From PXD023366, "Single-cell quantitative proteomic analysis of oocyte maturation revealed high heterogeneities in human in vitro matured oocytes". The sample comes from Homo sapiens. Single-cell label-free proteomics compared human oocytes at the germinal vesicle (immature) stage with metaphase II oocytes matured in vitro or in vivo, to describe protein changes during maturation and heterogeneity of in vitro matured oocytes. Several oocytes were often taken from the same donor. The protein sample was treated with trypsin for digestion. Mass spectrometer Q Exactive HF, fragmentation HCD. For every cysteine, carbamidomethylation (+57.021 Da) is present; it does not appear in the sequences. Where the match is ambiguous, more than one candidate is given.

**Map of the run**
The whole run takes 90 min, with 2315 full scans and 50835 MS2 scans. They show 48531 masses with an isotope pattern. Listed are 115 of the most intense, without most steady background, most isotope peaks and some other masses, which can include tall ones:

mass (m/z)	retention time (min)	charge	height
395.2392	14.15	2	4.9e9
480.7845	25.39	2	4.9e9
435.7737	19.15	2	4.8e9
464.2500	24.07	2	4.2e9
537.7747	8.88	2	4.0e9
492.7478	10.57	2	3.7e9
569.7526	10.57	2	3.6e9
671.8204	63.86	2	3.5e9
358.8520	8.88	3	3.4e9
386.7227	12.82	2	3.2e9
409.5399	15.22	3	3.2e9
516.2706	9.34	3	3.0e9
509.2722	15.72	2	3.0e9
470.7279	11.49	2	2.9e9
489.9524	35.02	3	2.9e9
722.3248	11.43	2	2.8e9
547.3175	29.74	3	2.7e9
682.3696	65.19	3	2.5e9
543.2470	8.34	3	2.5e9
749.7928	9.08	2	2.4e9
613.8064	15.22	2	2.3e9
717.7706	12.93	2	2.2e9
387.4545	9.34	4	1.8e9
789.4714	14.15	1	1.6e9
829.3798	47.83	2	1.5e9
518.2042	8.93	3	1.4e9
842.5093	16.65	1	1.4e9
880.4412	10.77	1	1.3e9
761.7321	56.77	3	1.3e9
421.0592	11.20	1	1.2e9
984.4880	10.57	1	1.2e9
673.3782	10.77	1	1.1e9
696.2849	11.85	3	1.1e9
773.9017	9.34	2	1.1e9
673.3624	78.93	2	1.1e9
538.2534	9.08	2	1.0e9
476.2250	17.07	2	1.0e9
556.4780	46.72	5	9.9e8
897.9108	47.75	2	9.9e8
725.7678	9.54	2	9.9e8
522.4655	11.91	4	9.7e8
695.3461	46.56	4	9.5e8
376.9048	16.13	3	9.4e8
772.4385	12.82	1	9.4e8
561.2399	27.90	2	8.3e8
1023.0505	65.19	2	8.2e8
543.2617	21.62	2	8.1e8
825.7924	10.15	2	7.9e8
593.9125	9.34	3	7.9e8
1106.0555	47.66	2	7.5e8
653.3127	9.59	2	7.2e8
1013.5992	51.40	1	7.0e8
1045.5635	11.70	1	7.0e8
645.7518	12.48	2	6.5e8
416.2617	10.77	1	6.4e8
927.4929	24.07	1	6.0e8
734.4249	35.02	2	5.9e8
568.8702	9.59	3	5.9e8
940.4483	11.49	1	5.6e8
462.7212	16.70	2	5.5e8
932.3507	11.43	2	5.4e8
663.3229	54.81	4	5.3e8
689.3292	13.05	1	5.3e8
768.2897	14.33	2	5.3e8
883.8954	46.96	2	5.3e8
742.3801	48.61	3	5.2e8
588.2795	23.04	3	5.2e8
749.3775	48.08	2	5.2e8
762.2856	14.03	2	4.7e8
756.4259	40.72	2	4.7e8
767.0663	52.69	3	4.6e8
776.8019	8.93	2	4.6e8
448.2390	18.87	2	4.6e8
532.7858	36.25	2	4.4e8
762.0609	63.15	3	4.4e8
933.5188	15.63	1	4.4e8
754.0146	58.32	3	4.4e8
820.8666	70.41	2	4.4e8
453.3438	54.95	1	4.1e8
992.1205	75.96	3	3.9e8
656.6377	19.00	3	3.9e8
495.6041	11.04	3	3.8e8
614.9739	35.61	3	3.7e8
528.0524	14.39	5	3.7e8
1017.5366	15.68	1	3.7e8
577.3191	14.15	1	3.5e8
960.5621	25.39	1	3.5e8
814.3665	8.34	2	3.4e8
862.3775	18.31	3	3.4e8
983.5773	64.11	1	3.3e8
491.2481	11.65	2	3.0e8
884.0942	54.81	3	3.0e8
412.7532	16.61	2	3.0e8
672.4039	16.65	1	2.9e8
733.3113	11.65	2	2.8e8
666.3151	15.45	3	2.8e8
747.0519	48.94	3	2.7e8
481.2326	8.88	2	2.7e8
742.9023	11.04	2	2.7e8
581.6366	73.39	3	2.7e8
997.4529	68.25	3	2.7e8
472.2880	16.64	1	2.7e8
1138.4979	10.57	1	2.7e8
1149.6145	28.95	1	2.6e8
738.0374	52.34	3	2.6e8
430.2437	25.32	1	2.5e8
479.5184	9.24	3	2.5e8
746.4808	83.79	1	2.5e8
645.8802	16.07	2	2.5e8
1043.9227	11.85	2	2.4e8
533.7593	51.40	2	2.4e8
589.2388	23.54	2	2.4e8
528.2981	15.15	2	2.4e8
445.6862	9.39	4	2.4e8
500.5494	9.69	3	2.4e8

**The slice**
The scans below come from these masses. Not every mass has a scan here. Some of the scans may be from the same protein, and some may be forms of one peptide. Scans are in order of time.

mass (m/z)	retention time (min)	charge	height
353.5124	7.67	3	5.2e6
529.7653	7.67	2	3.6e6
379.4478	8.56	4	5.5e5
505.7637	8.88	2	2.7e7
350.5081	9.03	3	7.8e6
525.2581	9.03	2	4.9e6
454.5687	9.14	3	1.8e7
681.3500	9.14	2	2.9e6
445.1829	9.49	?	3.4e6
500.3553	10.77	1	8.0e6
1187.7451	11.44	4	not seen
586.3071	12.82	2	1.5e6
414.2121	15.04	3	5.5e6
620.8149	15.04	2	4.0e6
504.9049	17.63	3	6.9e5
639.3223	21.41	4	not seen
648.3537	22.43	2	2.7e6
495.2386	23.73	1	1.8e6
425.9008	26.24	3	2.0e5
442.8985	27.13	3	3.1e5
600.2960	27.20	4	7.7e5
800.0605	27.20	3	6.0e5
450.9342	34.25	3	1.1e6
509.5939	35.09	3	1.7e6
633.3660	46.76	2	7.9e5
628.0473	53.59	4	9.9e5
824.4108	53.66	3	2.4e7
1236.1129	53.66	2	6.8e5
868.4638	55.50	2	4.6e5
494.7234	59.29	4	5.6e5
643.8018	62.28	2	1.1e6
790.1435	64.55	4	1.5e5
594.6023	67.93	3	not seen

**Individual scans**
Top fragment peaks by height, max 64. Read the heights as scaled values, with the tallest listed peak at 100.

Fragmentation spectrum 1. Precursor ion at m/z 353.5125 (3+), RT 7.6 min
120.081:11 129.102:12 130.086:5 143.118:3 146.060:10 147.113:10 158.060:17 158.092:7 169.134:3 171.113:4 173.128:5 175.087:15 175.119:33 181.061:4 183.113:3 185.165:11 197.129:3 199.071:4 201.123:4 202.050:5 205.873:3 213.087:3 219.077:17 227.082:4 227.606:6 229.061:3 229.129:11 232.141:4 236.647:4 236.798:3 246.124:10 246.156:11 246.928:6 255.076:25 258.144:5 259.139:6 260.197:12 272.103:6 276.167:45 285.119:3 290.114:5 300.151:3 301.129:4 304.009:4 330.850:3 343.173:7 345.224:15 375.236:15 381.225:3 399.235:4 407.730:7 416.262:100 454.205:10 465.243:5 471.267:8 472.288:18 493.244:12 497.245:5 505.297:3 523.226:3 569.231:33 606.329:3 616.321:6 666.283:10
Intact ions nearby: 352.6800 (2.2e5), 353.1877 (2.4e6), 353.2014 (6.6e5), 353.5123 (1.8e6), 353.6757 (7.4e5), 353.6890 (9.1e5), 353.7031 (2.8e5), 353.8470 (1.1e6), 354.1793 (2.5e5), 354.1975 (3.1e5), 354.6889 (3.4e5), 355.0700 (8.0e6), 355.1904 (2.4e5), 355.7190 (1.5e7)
Peak assignments: 175.119 = y1 | 276.167 = y2 | 375.236 = y3 | 472.288 = y4 | 236.647 = y4²⁺ | 407.730 = y7²⁺ | 465.243 = y8²⁺ | 158.092 = y1-NH3 | 259.139 = y2-NH3 | 454.205 = b4-H2O | 227.606 = b4-H2O²⁺ | 569.231 = b5-H2O | 285.119 = b5-H2O²⁺ | 666.283 = b6-H2O | 343.173 = internal-DAR
First choice: EDARDPVTR [very high, 99%]

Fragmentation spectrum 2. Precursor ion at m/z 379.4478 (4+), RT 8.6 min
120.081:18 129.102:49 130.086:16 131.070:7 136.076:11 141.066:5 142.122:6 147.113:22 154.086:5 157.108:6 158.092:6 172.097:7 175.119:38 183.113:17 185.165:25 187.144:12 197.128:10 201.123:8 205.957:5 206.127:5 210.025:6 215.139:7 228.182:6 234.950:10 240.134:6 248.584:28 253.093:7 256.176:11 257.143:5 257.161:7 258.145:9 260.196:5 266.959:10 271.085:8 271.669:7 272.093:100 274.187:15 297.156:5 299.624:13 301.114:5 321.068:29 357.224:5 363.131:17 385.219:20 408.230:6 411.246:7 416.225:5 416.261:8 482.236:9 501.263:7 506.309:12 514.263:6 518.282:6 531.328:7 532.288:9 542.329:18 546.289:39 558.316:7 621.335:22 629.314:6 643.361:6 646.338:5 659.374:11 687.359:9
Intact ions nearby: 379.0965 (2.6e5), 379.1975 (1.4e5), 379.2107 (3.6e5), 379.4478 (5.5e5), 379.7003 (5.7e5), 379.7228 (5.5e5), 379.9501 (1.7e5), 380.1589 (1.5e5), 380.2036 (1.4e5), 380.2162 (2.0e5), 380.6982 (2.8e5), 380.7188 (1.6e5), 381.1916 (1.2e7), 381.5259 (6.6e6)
Peak assignments: 175.119 = y1 | 274.187 = y2 | 411.246 = y3 | 206.127 = y3²⁺ | 558.316 = y4 | 687.359 = y5 | 408.230 = y6²⁺ | 501.263 = y8²⁺ | 256.176 = b2 | 385.219 = b3 | 514.263 = b4 | 157.108 = y1-H2O | 158.092 = y1-NH3 | 257.161 = y2-NH3 | 120.081 = b2-NH3²⁺ | 228.182 = a2 | 357.224 = a3
First choice: RVEEGEKEFHVR [very high, 99%]

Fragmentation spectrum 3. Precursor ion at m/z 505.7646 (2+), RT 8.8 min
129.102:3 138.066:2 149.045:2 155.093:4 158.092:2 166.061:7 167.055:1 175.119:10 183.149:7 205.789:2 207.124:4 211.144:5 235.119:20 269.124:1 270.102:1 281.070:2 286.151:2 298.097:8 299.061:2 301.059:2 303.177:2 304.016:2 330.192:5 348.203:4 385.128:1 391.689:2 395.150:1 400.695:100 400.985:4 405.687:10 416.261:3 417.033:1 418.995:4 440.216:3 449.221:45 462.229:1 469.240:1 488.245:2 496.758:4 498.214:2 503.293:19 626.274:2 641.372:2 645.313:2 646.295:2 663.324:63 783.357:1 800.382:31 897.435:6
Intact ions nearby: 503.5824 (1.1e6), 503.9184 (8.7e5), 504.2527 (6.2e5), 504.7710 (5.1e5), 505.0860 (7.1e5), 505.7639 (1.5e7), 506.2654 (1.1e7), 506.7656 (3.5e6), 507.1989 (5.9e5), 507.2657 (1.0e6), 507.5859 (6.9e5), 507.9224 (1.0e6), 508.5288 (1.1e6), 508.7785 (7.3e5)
Peak assignments: 175.119 = y1 | 303.177 = y2 | 416.261 = y3 | 503.293 = y4 | 663.324 = y5 | 800.382 = y6 | 400.695 = y6²⁺ | 897.435 = y7 | 449.221 = y7²⁺ | 211.144 = b2 | 348.203 = b3 | 158.092 = y1-NH3 | 286.151 = y2-NH3 | 645.313 = y5-H2O | 646.295 = y5-NH3 | 783.357 = y6-NH3 | 391.689 = y6-H2O²⁺ | 440.216 = y7-H2O²⁺ | 330.192 = b3-H2O | 183.149 = a2 | 496.758 = p-H2O²⁺ | 207.124 = internal-PH-CO | 235.119 = internal-PH | 270.102 = internal-HC-CO | 298.097 = internal-HC | 385.128 = internal-HCS | 395.150 = internal-PHC | 498.214 = internal-HCSL
First choice: LPHCSLQR [very high, 99%]

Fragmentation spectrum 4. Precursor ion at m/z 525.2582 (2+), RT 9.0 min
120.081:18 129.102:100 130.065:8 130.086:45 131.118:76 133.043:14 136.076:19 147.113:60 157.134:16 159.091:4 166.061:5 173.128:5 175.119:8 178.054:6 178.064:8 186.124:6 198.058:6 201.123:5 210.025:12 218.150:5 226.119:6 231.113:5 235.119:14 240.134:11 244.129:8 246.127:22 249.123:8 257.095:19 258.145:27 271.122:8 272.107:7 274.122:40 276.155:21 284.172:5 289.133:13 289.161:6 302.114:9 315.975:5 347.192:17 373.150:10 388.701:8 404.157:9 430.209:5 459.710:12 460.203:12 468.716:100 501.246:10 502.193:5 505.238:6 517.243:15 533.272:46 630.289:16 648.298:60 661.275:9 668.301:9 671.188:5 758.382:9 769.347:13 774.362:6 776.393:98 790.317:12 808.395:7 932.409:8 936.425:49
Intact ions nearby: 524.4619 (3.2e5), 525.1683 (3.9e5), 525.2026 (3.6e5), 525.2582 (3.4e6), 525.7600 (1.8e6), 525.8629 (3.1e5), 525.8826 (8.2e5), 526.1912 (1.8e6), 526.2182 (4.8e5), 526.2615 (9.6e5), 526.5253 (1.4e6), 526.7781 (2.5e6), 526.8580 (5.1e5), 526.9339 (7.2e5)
Peak assignments: 147.113 = y1 | 276.155 = y2 | 347.192 = y3 | 533.272 = y4 | 648.298 = y5 | 776.393 = y6 | 388.701 = y6²⁺ | 936.425 = y7 | 468.716 = y7²⁺ | 274.122 = b2 | 517.243 = b4 | 774.362 = b6 | 129.102 = y1-H2O | 130.086 = y1-NH3 | 258.145 = y2-H2O | 630.289 = y5-H2O | 758.382 = y6-H2O | 459.710 = y7-H2O²⁺ | 460.203 = y7-NH3²⁺ | 246.127 = a2 | 244.129 = internal-KD | 289.133 = internal-CK | 302.114 = internal-DW | 373.150 = internal-DWA | 404.157 = internal-CKD | 430.209 = internal-KDW | 501.246 = internal-KDWA | 502.193 = internal-DWAE | 133.043 = imm(C(cam)) | 159.091 = imm(W)
First choice: LCKDWAEK [very high, 99%]

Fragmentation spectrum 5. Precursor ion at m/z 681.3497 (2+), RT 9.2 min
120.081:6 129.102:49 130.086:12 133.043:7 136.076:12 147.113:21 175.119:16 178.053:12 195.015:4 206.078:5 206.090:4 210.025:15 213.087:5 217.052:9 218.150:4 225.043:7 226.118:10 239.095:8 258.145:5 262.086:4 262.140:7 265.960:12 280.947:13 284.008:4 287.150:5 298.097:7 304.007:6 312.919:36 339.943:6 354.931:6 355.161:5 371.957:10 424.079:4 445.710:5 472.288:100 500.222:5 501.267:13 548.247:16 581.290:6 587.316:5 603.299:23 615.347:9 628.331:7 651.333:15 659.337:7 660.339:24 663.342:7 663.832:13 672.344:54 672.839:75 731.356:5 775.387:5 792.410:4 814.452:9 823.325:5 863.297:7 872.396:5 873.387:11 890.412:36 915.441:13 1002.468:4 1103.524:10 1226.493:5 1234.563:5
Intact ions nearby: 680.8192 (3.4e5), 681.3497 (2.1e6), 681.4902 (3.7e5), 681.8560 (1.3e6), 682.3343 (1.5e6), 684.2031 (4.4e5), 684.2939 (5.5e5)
Peak assignments: 175.119 = y1 | 472.288 = y4 | 587.316 = y5 | 814.452 = y7 | 548.247 = b4 | 775.387 = b6 | 890.412 = b7 | 445.710 = b7²⁺ | 287.150 = b2-NH3 | 872.396 = b7-H2O | 873.387 = b7-NH3 | 672.344 = p-H2O²⁺ | 672.839 = p-NH3²⁺ | 213.087 = internal-DP | 120.081 = imm(F)
First choice: FREDARDPVTR [high, 90%]

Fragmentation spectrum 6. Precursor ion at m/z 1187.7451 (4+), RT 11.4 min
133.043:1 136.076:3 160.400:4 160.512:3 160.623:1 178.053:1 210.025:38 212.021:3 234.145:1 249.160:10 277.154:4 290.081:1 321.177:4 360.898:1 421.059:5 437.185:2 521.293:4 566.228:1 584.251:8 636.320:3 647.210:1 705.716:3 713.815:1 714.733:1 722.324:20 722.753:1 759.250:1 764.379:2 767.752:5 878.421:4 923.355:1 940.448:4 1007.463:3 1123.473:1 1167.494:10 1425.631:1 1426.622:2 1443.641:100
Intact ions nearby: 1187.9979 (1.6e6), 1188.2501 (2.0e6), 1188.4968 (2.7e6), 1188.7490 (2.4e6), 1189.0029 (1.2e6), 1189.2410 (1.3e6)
Peak assignments: -
First choice: unknown

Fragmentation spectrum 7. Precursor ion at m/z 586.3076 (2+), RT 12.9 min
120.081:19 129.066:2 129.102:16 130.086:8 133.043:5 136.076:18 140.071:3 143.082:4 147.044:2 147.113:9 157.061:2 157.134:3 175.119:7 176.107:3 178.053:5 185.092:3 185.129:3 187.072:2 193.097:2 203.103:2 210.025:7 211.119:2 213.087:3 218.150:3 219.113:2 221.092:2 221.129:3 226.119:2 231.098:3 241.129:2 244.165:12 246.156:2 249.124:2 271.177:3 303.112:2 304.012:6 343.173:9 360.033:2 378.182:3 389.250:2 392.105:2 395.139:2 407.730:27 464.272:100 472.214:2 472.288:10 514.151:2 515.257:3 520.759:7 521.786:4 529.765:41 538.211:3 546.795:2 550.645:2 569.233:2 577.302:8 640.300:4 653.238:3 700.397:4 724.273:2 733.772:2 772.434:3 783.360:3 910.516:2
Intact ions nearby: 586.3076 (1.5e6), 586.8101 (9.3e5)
Relative to scan 1, the neutral mass is about 113.08 Da heavier. Shifted by that mass, divided by the ion's charge: that scan's y2 to 389.250 (y3 here), y7²⁺ to 464.272 (y8²⁺ here), y8²⁺ to 521.786 (y9²⁺ here).
Peak assignments: 389.250 = y3 | 700.397 = y6 | 464.272 = y8²⁺ | 521.786 = y9²⁺ | 472.214 = b4 | 783.360 = b7 | 520.759 = b9²⁺ | 271.177 = y2-NH3 | 910.516 = y8-NH3 | 569.233 = b5-H2O | 577.302 = p-H2O²⁺ | 343.173 = internal-DAR
First choice: EDARDPVTRL [high, 95%]

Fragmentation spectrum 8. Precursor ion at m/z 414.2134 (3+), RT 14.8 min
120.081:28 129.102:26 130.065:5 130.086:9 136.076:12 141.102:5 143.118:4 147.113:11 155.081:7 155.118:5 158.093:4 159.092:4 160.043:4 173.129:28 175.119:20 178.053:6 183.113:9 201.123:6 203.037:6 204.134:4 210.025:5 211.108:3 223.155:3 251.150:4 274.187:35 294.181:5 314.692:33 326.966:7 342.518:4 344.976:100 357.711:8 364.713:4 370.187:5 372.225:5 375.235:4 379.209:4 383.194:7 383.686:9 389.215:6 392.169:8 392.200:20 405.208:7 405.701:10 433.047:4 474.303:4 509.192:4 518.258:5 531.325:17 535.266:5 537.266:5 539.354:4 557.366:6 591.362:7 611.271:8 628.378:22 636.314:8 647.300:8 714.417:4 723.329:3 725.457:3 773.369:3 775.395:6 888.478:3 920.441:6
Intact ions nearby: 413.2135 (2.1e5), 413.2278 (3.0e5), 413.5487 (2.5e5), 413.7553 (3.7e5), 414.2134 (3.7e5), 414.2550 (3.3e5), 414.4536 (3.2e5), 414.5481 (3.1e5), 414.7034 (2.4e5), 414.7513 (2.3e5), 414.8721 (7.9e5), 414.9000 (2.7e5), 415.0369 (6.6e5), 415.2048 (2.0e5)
Peak assignments: 175.119 = y1 | 274.187 = y2 | 389.215 = y3 | 518.258 = y4 | 647.300 = y5 | 775.395 = y6 | 888.478 = y7 | 342.518 = y8³⁺ | 158.093 = y1-NH3
First choice: GGTHLKEEDVR [high, 90%]

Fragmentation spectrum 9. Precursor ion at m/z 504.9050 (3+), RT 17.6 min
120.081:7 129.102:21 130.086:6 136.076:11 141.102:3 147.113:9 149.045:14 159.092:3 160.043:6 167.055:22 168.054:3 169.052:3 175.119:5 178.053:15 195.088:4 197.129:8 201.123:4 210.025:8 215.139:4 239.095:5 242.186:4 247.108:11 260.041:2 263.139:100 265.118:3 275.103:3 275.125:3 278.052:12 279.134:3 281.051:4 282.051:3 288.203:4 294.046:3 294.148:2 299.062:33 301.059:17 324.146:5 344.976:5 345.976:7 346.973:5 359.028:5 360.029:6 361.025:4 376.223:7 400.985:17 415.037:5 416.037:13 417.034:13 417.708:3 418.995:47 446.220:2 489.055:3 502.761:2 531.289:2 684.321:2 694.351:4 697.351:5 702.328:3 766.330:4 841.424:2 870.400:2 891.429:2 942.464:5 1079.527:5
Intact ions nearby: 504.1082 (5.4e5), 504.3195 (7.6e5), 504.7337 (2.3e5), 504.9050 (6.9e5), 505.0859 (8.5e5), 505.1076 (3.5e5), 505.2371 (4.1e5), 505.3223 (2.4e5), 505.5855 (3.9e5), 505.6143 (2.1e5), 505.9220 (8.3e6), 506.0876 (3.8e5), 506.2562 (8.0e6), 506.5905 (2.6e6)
Peak assignments: 147.113 = y1 | 697.351 = y7 | 417.708 = y8²⁺ | 891.429 = y9 | 446.220 = y9²⁺ | 502.761 = y10²⁺ | 129.102 = y1-H2O | 130.086 = y1-NH3 | 275.103 = b2-H2O | 265.118 = a2 | 120.081 = imm(F) | 136.076 = imm(Y)
First choice: EYDTLGHSAFTSGK [high, 90%]

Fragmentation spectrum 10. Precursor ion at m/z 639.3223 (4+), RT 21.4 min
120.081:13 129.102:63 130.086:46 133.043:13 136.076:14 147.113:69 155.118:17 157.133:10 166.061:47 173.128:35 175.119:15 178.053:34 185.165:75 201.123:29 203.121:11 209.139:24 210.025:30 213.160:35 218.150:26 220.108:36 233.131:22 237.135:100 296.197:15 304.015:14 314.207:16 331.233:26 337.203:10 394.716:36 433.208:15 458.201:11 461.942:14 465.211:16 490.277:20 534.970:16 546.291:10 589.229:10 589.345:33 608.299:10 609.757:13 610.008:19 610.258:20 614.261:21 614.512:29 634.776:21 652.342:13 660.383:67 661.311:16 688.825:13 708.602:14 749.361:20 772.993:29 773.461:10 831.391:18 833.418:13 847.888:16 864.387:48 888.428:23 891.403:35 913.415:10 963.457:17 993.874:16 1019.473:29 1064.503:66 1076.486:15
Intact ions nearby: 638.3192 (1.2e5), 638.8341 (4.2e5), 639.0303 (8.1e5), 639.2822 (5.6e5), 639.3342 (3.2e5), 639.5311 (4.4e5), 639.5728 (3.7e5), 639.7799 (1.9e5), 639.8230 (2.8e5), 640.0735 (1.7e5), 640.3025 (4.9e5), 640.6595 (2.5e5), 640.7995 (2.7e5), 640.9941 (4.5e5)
Peak assignments: 175.119 = y1 | 652.342 = y6 | 913.415 = y8 | 1076.486 = y9 | 847.888 = y15²⁺ | 891.403 = y16²⁺ | 490.277 = b4 | 589.345 = b5 | 660.383 = b6 | 773.461 = b7 | 120.081 = b2-NH3²⁺ | 133.043 = imm(C(cam)) | 136.076 = imm(Y)
First choice: RVYAVAISGSTHHVYTCGSGYIR [high, 90%]
Likely co-fragmented peptide: VITVDGNICTGK, charge 2, m/z 638.84; its peaks: 147.113 = y1 | 213.160 = b2 | 314.207 = b3 | 465.211 = y4 | 749.361 = y7 | 864.387 = y8 | 963.457 = y9 | 1064.503 = y10

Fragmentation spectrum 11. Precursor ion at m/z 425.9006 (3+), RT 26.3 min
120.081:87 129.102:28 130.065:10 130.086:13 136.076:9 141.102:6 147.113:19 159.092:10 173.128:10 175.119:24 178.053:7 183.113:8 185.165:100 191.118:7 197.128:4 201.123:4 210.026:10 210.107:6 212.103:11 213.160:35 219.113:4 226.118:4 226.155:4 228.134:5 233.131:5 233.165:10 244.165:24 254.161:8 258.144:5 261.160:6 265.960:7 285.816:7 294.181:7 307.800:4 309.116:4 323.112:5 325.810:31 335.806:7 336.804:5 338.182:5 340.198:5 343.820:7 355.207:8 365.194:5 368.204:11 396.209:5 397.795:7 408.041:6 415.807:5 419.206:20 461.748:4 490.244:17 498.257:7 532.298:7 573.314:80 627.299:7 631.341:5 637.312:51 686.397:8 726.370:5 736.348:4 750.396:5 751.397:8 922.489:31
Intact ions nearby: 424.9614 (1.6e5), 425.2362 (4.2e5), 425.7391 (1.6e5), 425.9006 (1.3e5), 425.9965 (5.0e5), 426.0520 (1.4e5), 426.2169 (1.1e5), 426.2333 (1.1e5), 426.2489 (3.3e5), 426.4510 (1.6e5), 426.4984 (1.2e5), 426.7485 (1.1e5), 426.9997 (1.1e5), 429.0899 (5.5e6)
Peak assignments: 147.113 = y1 | 244.165 = y2 | 254.161 = b2 | 368.204 = b3 | 129.102 = y1-H2O | 130.086 = y1-NH3 | 226.155 = y2-H2O | 120.081 = imm(F)
First choice: RPNFQFLEPK [very high, 99%]
Likely co-fragmented peptide: IVLNPNKPVVEWHR, charge 4, m/z 426.00; its peaks: 175.119 = y1 | 213.160 = b2 | 498.257 = y3 | 627.299 = y4 | 726.370 = y5 | 922.489 = y7

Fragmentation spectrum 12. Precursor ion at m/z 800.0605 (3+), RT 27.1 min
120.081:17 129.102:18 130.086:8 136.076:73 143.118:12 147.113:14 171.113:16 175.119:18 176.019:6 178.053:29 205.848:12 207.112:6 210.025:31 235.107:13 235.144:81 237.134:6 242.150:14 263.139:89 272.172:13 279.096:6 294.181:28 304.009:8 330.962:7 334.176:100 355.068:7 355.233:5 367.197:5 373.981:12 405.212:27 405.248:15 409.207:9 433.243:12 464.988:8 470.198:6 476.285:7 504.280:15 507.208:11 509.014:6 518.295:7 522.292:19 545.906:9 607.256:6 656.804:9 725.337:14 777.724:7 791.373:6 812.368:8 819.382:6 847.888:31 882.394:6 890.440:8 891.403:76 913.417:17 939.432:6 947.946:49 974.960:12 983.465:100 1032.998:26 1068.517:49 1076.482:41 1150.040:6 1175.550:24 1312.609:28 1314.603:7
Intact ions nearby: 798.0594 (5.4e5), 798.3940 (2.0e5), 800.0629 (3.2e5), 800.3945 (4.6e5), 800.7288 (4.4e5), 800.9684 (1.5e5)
Against scan 10, this peptide measures about 156.10 Da lighter. Shared peaks include scan 10's y1, y8, y9, y15²⁺ and y16²⁺. Moved by the same mass: that scan's b4 to 334.176 (b3 here), b5 to 433.243 (b4 here), b6 to 504.280 (b5 here).
Peak assignments: 175.119 = y1 | 812.368 = y7 | 913.417 = y8 | 1076.482 = y9 | 1175.550 = y10 | 1312.609 = y11 | 656.804 = y11²⁺ | 725.337 = y12²⁺ | 819.382 = y14²⁺ | 847.888 = y15²⁺ | 891.403 = y16²⁺ | 947.946 = y17²⁺ | 983.465 = y18²⁺ | 1032.998 = y19²⁺ | 1068.517 = y20²⁺ | 1150.040 = y21²⁺ | 263.139 = b2 | 334.176 = b3 | 433.243 = b4 | 504.280 = b5 | 882.394 = y16-H2O²⁺ | 939.432 = y17-NH3²⁺ | 974.960 = y18-NH3²⁺ | 235.144 = a2 | 405.248 = a4 | 476.285 = a5 | 143.118 = internal-AV-CO | 171.113 = internal-AV | 207.112 = internal-YA-CO | 235.107 = internal-YA | 237.134 = internal-HV | 242.150 = internal-AVA | 355.233 = internal-AVAI | 405.212 = internal-YAVA | 136.076 = imm(Y)
First choice: VYAVAISGSTHHVYTCGSGYIR [very high, 99%]

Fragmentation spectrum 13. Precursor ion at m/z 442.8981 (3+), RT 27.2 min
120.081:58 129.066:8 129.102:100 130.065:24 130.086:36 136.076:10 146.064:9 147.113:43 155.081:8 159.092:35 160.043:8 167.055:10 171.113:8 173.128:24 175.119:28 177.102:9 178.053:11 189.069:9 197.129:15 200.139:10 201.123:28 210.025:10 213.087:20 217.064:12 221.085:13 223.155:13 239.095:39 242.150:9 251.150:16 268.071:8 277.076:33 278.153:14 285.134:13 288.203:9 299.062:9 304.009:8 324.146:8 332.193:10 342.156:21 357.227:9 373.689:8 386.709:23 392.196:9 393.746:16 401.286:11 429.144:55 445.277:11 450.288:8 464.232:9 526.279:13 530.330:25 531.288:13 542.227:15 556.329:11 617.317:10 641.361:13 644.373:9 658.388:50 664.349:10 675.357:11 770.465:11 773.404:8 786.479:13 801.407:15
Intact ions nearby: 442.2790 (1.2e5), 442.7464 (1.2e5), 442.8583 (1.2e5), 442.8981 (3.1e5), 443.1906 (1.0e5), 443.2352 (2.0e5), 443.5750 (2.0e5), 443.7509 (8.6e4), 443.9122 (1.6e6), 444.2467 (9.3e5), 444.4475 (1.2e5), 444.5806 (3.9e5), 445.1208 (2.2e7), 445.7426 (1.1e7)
Peak assignments: 147.113 = y1 | 278.153 = y2 | 464.232 = y3 | 664.349 = y5 | 801.407 = y6 | 129.066 = b2 | 526.279 = b5 | 129.102 = y1-H2O | 130.086 = y1-NH3 | 342.156 = internal-GFH | 120.081 = imm(F) | 159.092 = imm(W)
First choice: AGFHIHSLWMK [very high, 99%]

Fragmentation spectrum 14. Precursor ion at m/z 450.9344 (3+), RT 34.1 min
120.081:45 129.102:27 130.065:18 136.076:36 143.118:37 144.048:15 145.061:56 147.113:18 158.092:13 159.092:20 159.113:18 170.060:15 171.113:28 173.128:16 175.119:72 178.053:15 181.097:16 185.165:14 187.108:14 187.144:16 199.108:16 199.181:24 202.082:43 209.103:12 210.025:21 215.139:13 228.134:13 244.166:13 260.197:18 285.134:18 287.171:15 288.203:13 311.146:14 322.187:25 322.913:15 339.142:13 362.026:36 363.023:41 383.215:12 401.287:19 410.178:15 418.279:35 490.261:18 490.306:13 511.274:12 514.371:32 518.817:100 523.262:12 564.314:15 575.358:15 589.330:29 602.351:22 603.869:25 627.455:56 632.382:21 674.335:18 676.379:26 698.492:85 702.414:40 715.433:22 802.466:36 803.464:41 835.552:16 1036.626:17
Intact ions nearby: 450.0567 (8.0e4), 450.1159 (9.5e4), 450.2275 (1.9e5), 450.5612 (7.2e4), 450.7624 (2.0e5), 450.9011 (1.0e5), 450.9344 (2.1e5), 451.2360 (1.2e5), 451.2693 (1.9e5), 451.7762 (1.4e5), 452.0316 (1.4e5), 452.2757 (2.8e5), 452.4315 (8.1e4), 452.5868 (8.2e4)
Peak assignments: 175.119 = y1 | 288.203 = y2 | 401.287 = y3 | 514.371 = y4 | 627.455 = y5 | 698.492 = y6 | 835.552 = y7 | 418.279 = y7²⁺ | 490.306 = y9²⁺ | 1036.626 = y10 | 518.817 = y10²⁺ | 575.358 = y11²⁺ | 603.869 = y12²⁺ | 632.382 = y13²⁺ | 145.061 = b2 | 202.082 = b3 | 158.092 = y1-NH3 | 228.134 = internal-GGL | 322.187 = internal-HAL | 339.142 = internal-GGSH
First choice: SGGLGGSHALLLLR [very high, 99%]

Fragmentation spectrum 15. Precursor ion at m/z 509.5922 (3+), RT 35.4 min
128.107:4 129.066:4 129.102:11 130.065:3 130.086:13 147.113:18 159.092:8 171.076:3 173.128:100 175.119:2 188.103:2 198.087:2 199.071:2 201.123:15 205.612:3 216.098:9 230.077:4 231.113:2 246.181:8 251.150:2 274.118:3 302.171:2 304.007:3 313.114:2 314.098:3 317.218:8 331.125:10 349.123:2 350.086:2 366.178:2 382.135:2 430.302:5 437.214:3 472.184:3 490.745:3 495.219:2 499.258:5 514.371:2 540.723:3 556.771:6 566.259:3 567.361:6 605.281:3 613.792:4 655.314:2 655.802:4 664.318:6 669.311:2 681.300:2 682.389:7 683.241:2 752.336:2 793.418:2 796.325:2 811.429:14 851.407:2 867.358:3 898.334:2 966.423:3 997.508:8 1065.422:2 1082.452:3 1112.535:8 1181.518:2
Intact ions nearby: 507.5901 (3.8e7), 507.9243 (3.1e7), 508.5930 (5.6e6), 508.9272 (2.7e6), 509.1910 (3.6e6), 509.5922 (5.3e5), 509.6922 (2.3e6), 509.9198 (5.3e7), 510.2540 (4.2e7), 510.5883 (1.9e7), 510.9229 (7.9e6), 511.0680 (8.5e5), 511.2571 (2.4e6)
Peak assignments: 147.113 = y1 | 246.181 = y2 | 317.218 = y3 | 430.302 = y4 | 567.361 = y5 | 682.389 = y6 | 811.429 = y7 | 997.508 = y8 | 499.258 = y8²⁺ | 201.123 = b2 | 302.171 = b3 | 129.102 = y1-H2O | 130.086 = y1-NH3 | 793.418 = y7-H2O | 490.745 = y8-NH3²⁺ | 655.314 = y11-NH3²⁺ | 540.723 = b9-NH3²⁺ | 173.128 = a2 | 188.103 = internal-TN-CO | 198.087 = internal-TN-H2O | 216.098 = internal-TN | 251.150 = internal-HL | 366.178 = internal-DHL | 382.135 = internal-EDH | 437.214 = internal-DHLA | 495.219 = internal-EDHL | 159.092 = imm(W)
First choice: SLTNNWEDHLAVK [very high, 99%]

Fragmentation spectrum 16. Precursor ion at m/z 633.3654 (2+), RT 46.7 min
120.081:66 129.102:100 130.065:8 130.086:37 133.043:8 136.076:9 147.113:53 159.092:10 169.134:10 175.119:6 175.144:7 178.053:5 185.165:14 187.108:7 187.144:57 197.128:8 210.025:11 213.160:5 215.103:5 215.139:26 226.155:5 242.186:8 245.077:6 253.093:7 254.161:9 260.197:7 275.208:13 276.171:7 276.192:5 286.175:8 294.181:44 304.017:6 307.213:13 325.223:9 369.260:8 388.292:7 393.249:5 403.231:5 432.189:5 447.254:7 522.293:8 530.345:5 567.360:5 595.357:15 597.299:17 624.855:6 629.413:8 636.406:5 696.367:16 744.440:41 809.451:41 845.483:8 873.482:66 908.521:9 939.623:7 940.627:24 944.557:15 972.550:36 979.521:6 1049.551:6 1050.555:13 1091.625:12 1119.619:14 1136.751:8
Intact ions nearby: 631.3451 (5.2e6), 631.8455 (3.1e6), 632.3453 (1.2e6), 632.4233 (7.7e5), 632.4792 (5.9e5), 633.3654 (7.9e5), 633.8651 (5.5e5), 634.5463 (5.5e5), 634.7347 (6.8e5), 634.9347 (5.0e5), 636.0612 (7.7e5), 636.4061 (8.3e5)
Peak assignments: 147.113 = y1 | 294.181 = y2 | 393.249 = y3 | 522.293 = y4 | 530.345 = b4 | 629.413 = b5 | 744.440 = b6 | 873.482 = b7 | 972.550 = b8 | 1119.619 = b9 | 129.102 = y1-H2O | 130.086 = y1-NH3 | 276.171 = y2-H2O | 979.521 = y8-NH3 | 845.483 = a7 | 944.557 = a8 | 1091.625 = a9 | 624.855 = p-NH3²⁺ | 120.081 = imm(F)
First choice: RIIFVDEVFK [very high, 99%]

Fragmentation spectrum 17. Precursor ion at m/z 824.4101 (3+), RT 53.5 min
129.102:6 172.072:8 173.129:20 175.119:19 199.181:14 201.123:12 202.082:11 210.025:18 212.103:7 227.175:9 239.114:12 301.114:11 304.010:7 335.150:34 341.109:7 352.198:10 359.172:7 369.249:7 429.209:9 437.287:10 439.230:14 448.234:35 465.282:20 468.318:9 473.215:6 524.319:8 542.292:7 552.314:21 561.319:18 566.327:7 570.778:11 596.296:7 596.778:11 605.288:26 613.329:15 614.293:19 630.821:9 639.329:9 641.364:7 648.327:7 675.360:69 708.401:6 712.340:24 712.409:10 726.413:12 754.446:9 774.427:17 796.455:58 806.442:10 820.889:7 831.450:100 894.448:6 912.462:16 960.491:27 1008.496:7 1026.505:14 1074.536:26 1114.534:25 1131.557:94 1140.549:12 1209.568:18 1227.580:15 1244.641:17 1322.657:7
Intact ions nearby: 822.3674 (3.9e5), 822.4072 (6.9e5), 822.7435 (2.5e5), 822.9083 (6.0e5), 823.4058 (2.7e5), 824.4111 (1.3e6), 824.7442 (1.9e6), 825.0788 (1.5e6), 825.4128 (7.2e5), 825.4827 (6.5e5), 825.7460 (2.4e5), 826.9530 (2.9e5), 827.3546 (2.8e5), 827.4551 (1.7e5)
Peak assignments: 175.119 = y1 | 335.150 = y2 | 448.234 = y3 | 561.319 = y4 | 675.360 = y5 | 774.427 = y6 | 831.450 = y7 | 960.491 = y8 | 1074.536 = y9 | 1131.557 = y10 | 1244.641 = y11 | 201.123 = b2 | 439.230 = b4 | 552.314 = b5 | 712.340 = b6 | 912.462 = b8 | 1026.505 = b9 | 1140.549 = b10 | 570.778 = b10²⁺ | 1227.580 = b11 | 614.293 = b11²⁺ | 820.889 = b15²⁺ | 1114.534 = y10-NH3 | 894.448 = b8-H2O | 1008.496 = b9-H2O | 1209.568 = b11-H2O | 605.288 = b11-H2O²⁺ | 1322.657 = b12-H2O | 173.129 = a2 | 524.319 = a5 | 172.072 = internal-GN | 199.181 = internal-LL-CO | 202.082 = internal-SN | 227.175 = internal-LL | 239.114 = internal-TH | 301.114 = internal-GNE | 352.198 = internal-LTH | 429.209 = internal-LSNN | 465.282 = internal-LTHL
First choice: SLTHLCLSNNSLGNEGVNLLCR [very high, 99%]

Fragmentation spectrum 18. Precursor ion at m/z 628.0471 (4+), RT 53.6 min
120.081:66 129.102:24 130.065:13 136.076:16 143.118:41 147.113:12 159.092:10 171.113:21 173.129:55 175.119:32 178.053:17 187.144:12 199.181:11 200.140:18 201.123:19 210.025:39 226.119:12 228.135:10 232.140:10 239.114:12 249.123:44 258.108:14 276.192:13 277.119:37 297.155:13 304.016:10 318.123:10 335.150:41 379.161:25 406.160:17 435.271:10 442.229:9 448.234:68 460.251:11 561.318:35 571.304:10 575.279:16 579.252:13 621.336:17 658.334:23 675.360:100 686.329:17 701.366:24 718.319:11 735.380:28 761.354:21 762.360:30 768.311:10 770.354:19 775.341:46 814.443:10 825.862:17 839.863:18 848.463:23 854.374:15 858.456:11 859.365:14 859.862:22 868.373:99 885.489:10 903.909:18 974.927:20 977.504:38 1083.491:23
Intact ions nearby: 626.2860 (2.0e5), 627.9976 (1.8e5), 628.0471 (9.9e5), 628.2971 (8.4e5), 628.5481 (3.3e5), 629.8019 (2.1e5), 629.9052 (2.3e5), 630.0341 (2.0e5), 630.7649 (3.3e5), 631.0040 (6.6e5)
Peak assignments: -
First choice: no confident match

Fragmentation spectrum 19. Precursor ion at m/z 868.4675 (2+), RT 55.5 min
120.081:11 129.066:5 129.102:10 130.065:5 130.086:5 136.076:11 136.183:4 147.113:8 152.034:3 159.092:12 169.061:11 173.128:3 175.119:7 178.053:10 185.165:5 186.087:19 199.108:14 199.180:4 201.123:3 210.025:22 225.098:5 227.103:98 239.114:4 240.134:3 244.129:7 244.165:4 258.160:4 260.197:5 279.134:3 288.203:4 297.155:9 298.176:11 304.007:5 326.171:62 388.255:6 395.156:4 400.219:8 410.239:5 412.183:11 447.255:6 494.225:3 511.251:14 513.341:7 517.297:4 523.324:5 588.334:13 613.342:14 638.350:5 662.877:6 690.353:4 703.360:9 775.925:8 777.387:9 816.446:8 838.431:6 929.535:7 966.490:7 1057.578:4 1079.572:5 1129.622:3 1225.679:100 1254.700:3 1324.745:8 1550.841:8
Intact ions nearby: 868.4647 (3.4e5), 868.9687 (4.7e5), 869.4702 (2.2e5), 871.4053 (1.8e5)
Peak assignments: 147.113 = y1 | 260.197 = y2 | 388.255 = y4 | 517.297 = y5 | 588.334 = y6 | 703.360 = y7 | 816.446 = y8 | 929.535 = y9 | 1225.679 = y12 | 613.342 = y12²⁺ | 1324.745 = y13 | 662.877 = y13²⁺ | 1550.841 = y15 | 775.925 = y15²⁺ | 186.087 = b2 | 412.183 = b4 | 511.251 = b5 | 129.102 = y1-H2O | 130.086 = y1-NH3 | 169.061 = b2-NH3 | 395.156 = b4-NH3 | 494.225 = b5-NH3 | 129.066 = internal-GA | 199.108 = internal-PE-CO | 227.103 = internal-PE | 297.155 = internal-PAQ | 326.171 = internal-PEV | 410.239 = internal-PAQL | 523.324 = internal-PAQLL | 638.350 = internal-PAQLLD
First choice: GQPEVPAQLLDAEGAIK [very high, 99%]

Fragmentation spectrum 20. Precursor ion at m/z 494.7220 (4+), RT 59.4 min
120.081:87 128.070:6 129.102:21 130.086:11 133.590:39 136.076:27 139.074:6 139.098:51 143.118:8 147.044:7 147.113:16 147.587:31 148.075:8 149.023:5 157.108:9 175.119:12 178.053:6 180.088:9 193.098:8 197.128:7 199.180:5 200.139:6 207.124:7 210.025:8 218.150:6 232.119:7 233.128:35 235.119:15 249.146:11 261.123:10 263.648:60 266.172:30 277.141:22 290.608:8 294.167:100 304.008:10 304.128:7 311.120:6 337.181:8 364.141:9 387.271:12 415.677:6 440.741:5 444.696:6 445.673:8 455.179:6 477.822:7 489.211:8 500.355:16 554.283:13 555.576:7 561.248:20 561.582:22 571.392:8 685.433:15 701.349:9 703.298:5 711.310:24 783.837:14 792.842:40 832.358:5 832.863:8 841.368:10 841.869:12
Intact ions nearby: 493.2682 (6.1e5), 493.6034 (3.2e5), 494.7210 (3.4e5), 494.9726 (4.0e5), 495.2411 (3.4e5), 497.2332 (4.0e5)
Peak assignments: -
First choice: none found

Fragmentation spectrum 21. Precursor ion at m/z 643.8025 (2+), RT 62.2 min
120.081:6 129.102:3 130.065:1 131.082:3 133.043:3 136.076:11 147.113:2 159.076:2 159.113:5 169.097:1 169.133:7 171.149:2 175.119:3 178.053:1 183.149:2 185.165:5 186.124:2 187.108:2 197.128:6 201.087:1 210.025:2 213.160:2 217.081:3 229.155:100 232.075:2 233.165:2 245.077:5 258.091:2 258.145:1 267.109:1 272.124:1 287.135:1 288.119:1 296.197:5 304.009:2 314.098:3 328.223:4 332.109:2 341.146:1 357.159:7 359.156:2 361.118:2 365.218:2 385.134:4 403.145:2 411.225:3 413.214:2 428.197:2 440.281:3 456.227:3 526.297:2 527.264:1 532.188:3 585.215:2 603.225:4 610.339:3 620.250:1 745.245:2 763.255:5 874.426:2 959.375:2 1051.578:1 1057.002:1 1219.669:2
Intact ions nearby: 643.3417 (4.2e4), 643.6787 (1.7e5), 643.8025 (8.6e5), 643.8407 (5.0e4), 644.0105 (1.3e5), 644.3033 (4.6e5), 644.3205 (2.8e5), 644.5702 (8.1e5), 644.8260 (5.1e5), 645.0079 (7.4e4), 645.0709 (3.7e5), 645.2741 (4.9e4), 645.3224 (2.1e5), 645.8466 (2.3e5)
Peak assignments: 229.155 = y2 | 328.223 = y3 | 245.077 = b2 | 332.109 = b3 | 403.145 = b4 | 532.188 = b5 | 603.225 = b6 | 763.255 = b7 | 959.375 = b9 | 314.098 = b3-H2O | 385.134 = b4-H2O | 585.215 = b6-H2O | 745.245 = b7-H2O | 217.081 = a2 | 131.082 = internal-SA-CO | 159.076 = internal-SA | 169.133 = internal-PV-CO | 197.128 = internal-PV | 201.087 = internal-AE | 232.075 = internal-AC | 258.091 = internal-CP | 272.124 = internal-AEA | 288.119 = internal-ESA | 296.197 = internal-PVV | 357.159 = internal-CPV | 359.156 = internal-SAEA | 361.118 = internal-EAC | 428.197 = internal-ACPV | 456.227 = internal-CPVV | 133.043 = imm(C(cam))
First choice: DESAEACPVVPL [very high, 99%]

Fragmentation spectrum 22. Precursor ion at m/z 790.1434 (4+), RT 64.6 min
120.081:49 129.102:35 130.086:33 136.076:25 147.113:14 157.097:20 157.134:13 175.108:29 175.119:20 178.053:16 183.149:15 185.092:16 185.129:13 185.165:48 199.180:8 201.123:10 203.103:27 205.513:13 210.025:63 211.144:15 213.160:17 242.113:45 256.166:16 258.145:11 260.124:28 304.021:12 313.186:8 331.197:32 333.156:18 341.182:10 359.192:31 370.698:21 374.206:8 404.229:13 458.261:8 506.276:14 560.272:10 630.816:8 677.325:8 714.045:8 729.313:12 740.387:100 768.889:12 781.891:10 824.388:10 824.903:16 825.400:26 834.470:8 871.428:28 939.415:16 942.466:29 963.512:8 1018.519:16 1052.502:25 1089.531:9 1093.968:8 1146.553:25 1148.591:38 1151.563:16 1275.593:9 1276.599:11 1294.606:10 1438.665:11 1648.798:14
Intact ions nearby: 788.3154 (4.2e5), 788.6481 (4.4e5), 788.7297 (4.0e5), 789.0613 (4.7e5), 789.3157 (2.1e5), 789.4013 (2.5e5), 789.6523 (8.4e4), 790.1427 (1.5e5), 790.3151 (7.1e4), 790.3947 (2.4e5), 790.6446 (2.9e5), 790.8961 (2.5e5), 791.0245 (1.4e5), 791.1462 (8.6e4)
Peak assignments: 175.119 = y1 | 506.276 = y4 | 740.387 = y6 | 370.698 = y6²⁺ | 871.428 = y7 | 942.466 = y8 | 1089.531 = y9 | 1146.553 = y10 | 1275.593 = y11 | 1438.665 = y12 | 1648.798 = y14 | 824.903 = y14²⁺ | 203.103 = b2 | 260.124 = b3 | 359.192 = b4 | 458.261 = b5 | 185.092 = b2-H2O | 242.113 = b3-H2O | 341.182 = b4-H2O | 175.108 = a2 | 331.197 = a4 | 129.102 = internal-GV-CO | 157.097 = internal-GV | 183.149 = internal-PI-CO | 185.165 = internal-VL-CO | 201.123 = internal-VT | 211.144 = internal-PI | 213.160 = internal-VL | 256.166 = internal-GVV | 258.145 = internal-TGV | 374.206 = internal-PIY | 560.272 = internal-PIYEG | 120.081 = imm(F) | 136.076 = imm(Y) | 825.400 = y14²⁺+i | 1276.599 = y11+i
First choice: TTGVVLDSGDGVTHAVPIYEGFAMPHSIMR [high, 90%]

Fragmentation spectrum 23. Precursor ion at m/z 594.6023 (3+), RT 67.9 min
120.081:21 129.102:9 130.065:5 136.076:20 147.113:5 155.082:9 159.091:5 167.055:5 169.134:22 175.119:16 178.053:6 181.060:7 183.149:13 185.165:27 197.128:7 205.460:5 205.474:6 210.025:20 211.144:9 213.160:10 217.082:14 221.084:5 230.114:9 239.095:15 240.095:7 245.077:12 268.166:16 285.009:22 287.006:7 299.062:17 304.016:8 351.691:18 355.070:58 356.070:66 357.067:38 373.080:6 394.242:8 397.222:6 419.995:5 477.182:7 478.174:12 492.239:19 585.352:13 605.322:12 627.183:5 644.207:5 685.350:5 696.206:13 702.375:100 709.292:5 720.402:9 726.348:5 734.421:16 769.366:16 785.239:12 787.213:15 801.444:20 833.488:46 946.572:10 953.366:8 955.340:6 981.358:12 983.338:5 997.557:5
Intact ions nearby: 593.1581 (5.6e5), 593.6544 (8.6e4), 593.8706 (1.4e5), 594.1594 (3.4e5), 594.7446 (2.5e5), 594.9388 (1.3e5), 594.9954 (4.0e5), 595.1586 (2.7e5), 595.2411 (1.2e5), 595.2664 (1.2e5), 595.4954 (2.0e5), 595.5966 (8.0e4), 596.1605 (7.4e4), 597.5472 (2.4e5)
Peak assignments: 175.119 = y1 | 492.239 = y3 | 605.322 = y4 | 702.375 = y5 | 351.691 = y5²⁺ | 801.444 = y6 | 997.557 = y8 | 769.366 = y13²⁺ | 245.077 = b2 | 785.239 = b7 | 981.358 = b9 | 685.350 = y5-NH3 | 217.082 = a2 | 953.366 = a9 | 397.222 = internal-PLW | 159.091 = imm(W)
First choice: DESAEACPVVPLWMR + a sodium ion in place of a proton (+21.982 Da) (site open) [high, 90%]

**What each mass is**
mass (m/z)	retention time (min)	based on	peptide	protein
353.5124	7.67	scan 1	EDARDPVTR	KHDC3L
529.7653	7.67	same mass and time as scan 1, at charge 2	EDARDPVTR	KHDC3L
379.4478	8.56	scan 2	RVEEGEKEFHVR	PAFAH2
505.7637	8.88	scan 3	LPHCSLQR	NLRP5
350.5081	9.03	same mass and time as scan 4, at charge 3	LCKDWAEK	NLRP5
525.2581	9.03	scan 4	LCKDWAEK	NLRP5
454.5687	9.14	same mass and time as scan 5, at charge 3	FREDARDPVTR	KHDC3L
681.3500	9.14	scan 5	FREDARDPVTR	KHDC3L
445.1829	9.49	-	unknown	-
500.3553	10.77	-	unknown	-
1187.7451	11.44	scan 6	unknown	-
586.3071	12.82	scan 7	EDARDPVTRL	KHDC3L
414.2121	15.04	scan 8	GGTHLKEEDVR	NLRP5
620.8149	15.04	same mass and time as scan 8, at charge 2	GGTHLKEEDVR	NLRP5
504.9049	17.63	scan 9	EYDTLGHSAFTSGK	DNAJB9
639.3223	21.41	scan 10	RVYAVAISGSTHHVYTCGSGYIR	TLE7
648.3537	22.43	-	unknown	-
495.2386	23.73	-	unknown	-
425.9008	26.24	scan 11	RPNFQFLEPK	ZAR1L
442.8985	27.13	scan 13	AGFHIHSLWMK	NLRP5
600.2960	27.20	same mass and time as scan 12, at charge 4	VYAVAISGSTHHVYTCGSGYIR	TLE7
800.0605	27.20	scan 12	VYAVAISGSTHHVYTCGSGYIR	TLE7
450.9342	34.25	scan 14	SGGLGGSHALLLLR	LRPPRC
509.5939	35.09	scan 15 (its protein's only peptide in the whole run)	SLTNNWEDHLAVK	HSP90AA5P (rests on one peptide)
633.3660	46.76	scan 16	RIIFVDEVFK	UHRF1
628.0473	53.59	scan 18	unknown	-
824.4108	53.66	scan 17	SLTHLCLSNNSLGNEGVNLLCR	NLRP5
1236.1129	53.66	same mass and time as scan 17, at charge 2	SLTHLCLSNNSLGNEGVNLLCR	NLRP5
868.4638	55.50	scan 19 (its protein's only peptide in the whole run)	GQPEVPAQLLDAEGAIK	CABYR (rests on one peptide)
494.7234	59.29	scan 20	unknown	-
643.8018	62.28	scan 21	DESAEACPVVPL	NLRP5
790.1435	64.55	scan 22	TTGVVLDSGDGVTHAVPIYEGFAMPHSIMR	ACTR1B (or a close relative)
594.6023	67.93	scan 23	DESAEACPVVPLWMR and a sodium ion in place of a proton (+21.982 Da), position not fixed by the fragments	NLRP5

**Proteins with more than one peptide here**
- Scans 1, 5 and 7: 3 peptides of KH domain-containing protein 3 (KHDC3L, Q587J8). These scans cover residues 206-217 of its 217 residues.
- Scans 3, 4, 8, 13, 17, 21 and 23: 7 peptides of NACHT, LRR and PYD domains-containing protein 5 (NLRP5, P59047). These scans cover residues 377-384, 624-634, 747-761, 845-855, 952-973 and 977-984 of its 1200 residues.
- Scans 10 and 12: 2 peptides of Transducin-like enhancer protein 7 (TLE7, A0A1W2PR48). These scans cover residues 160-182 of its 441 residues.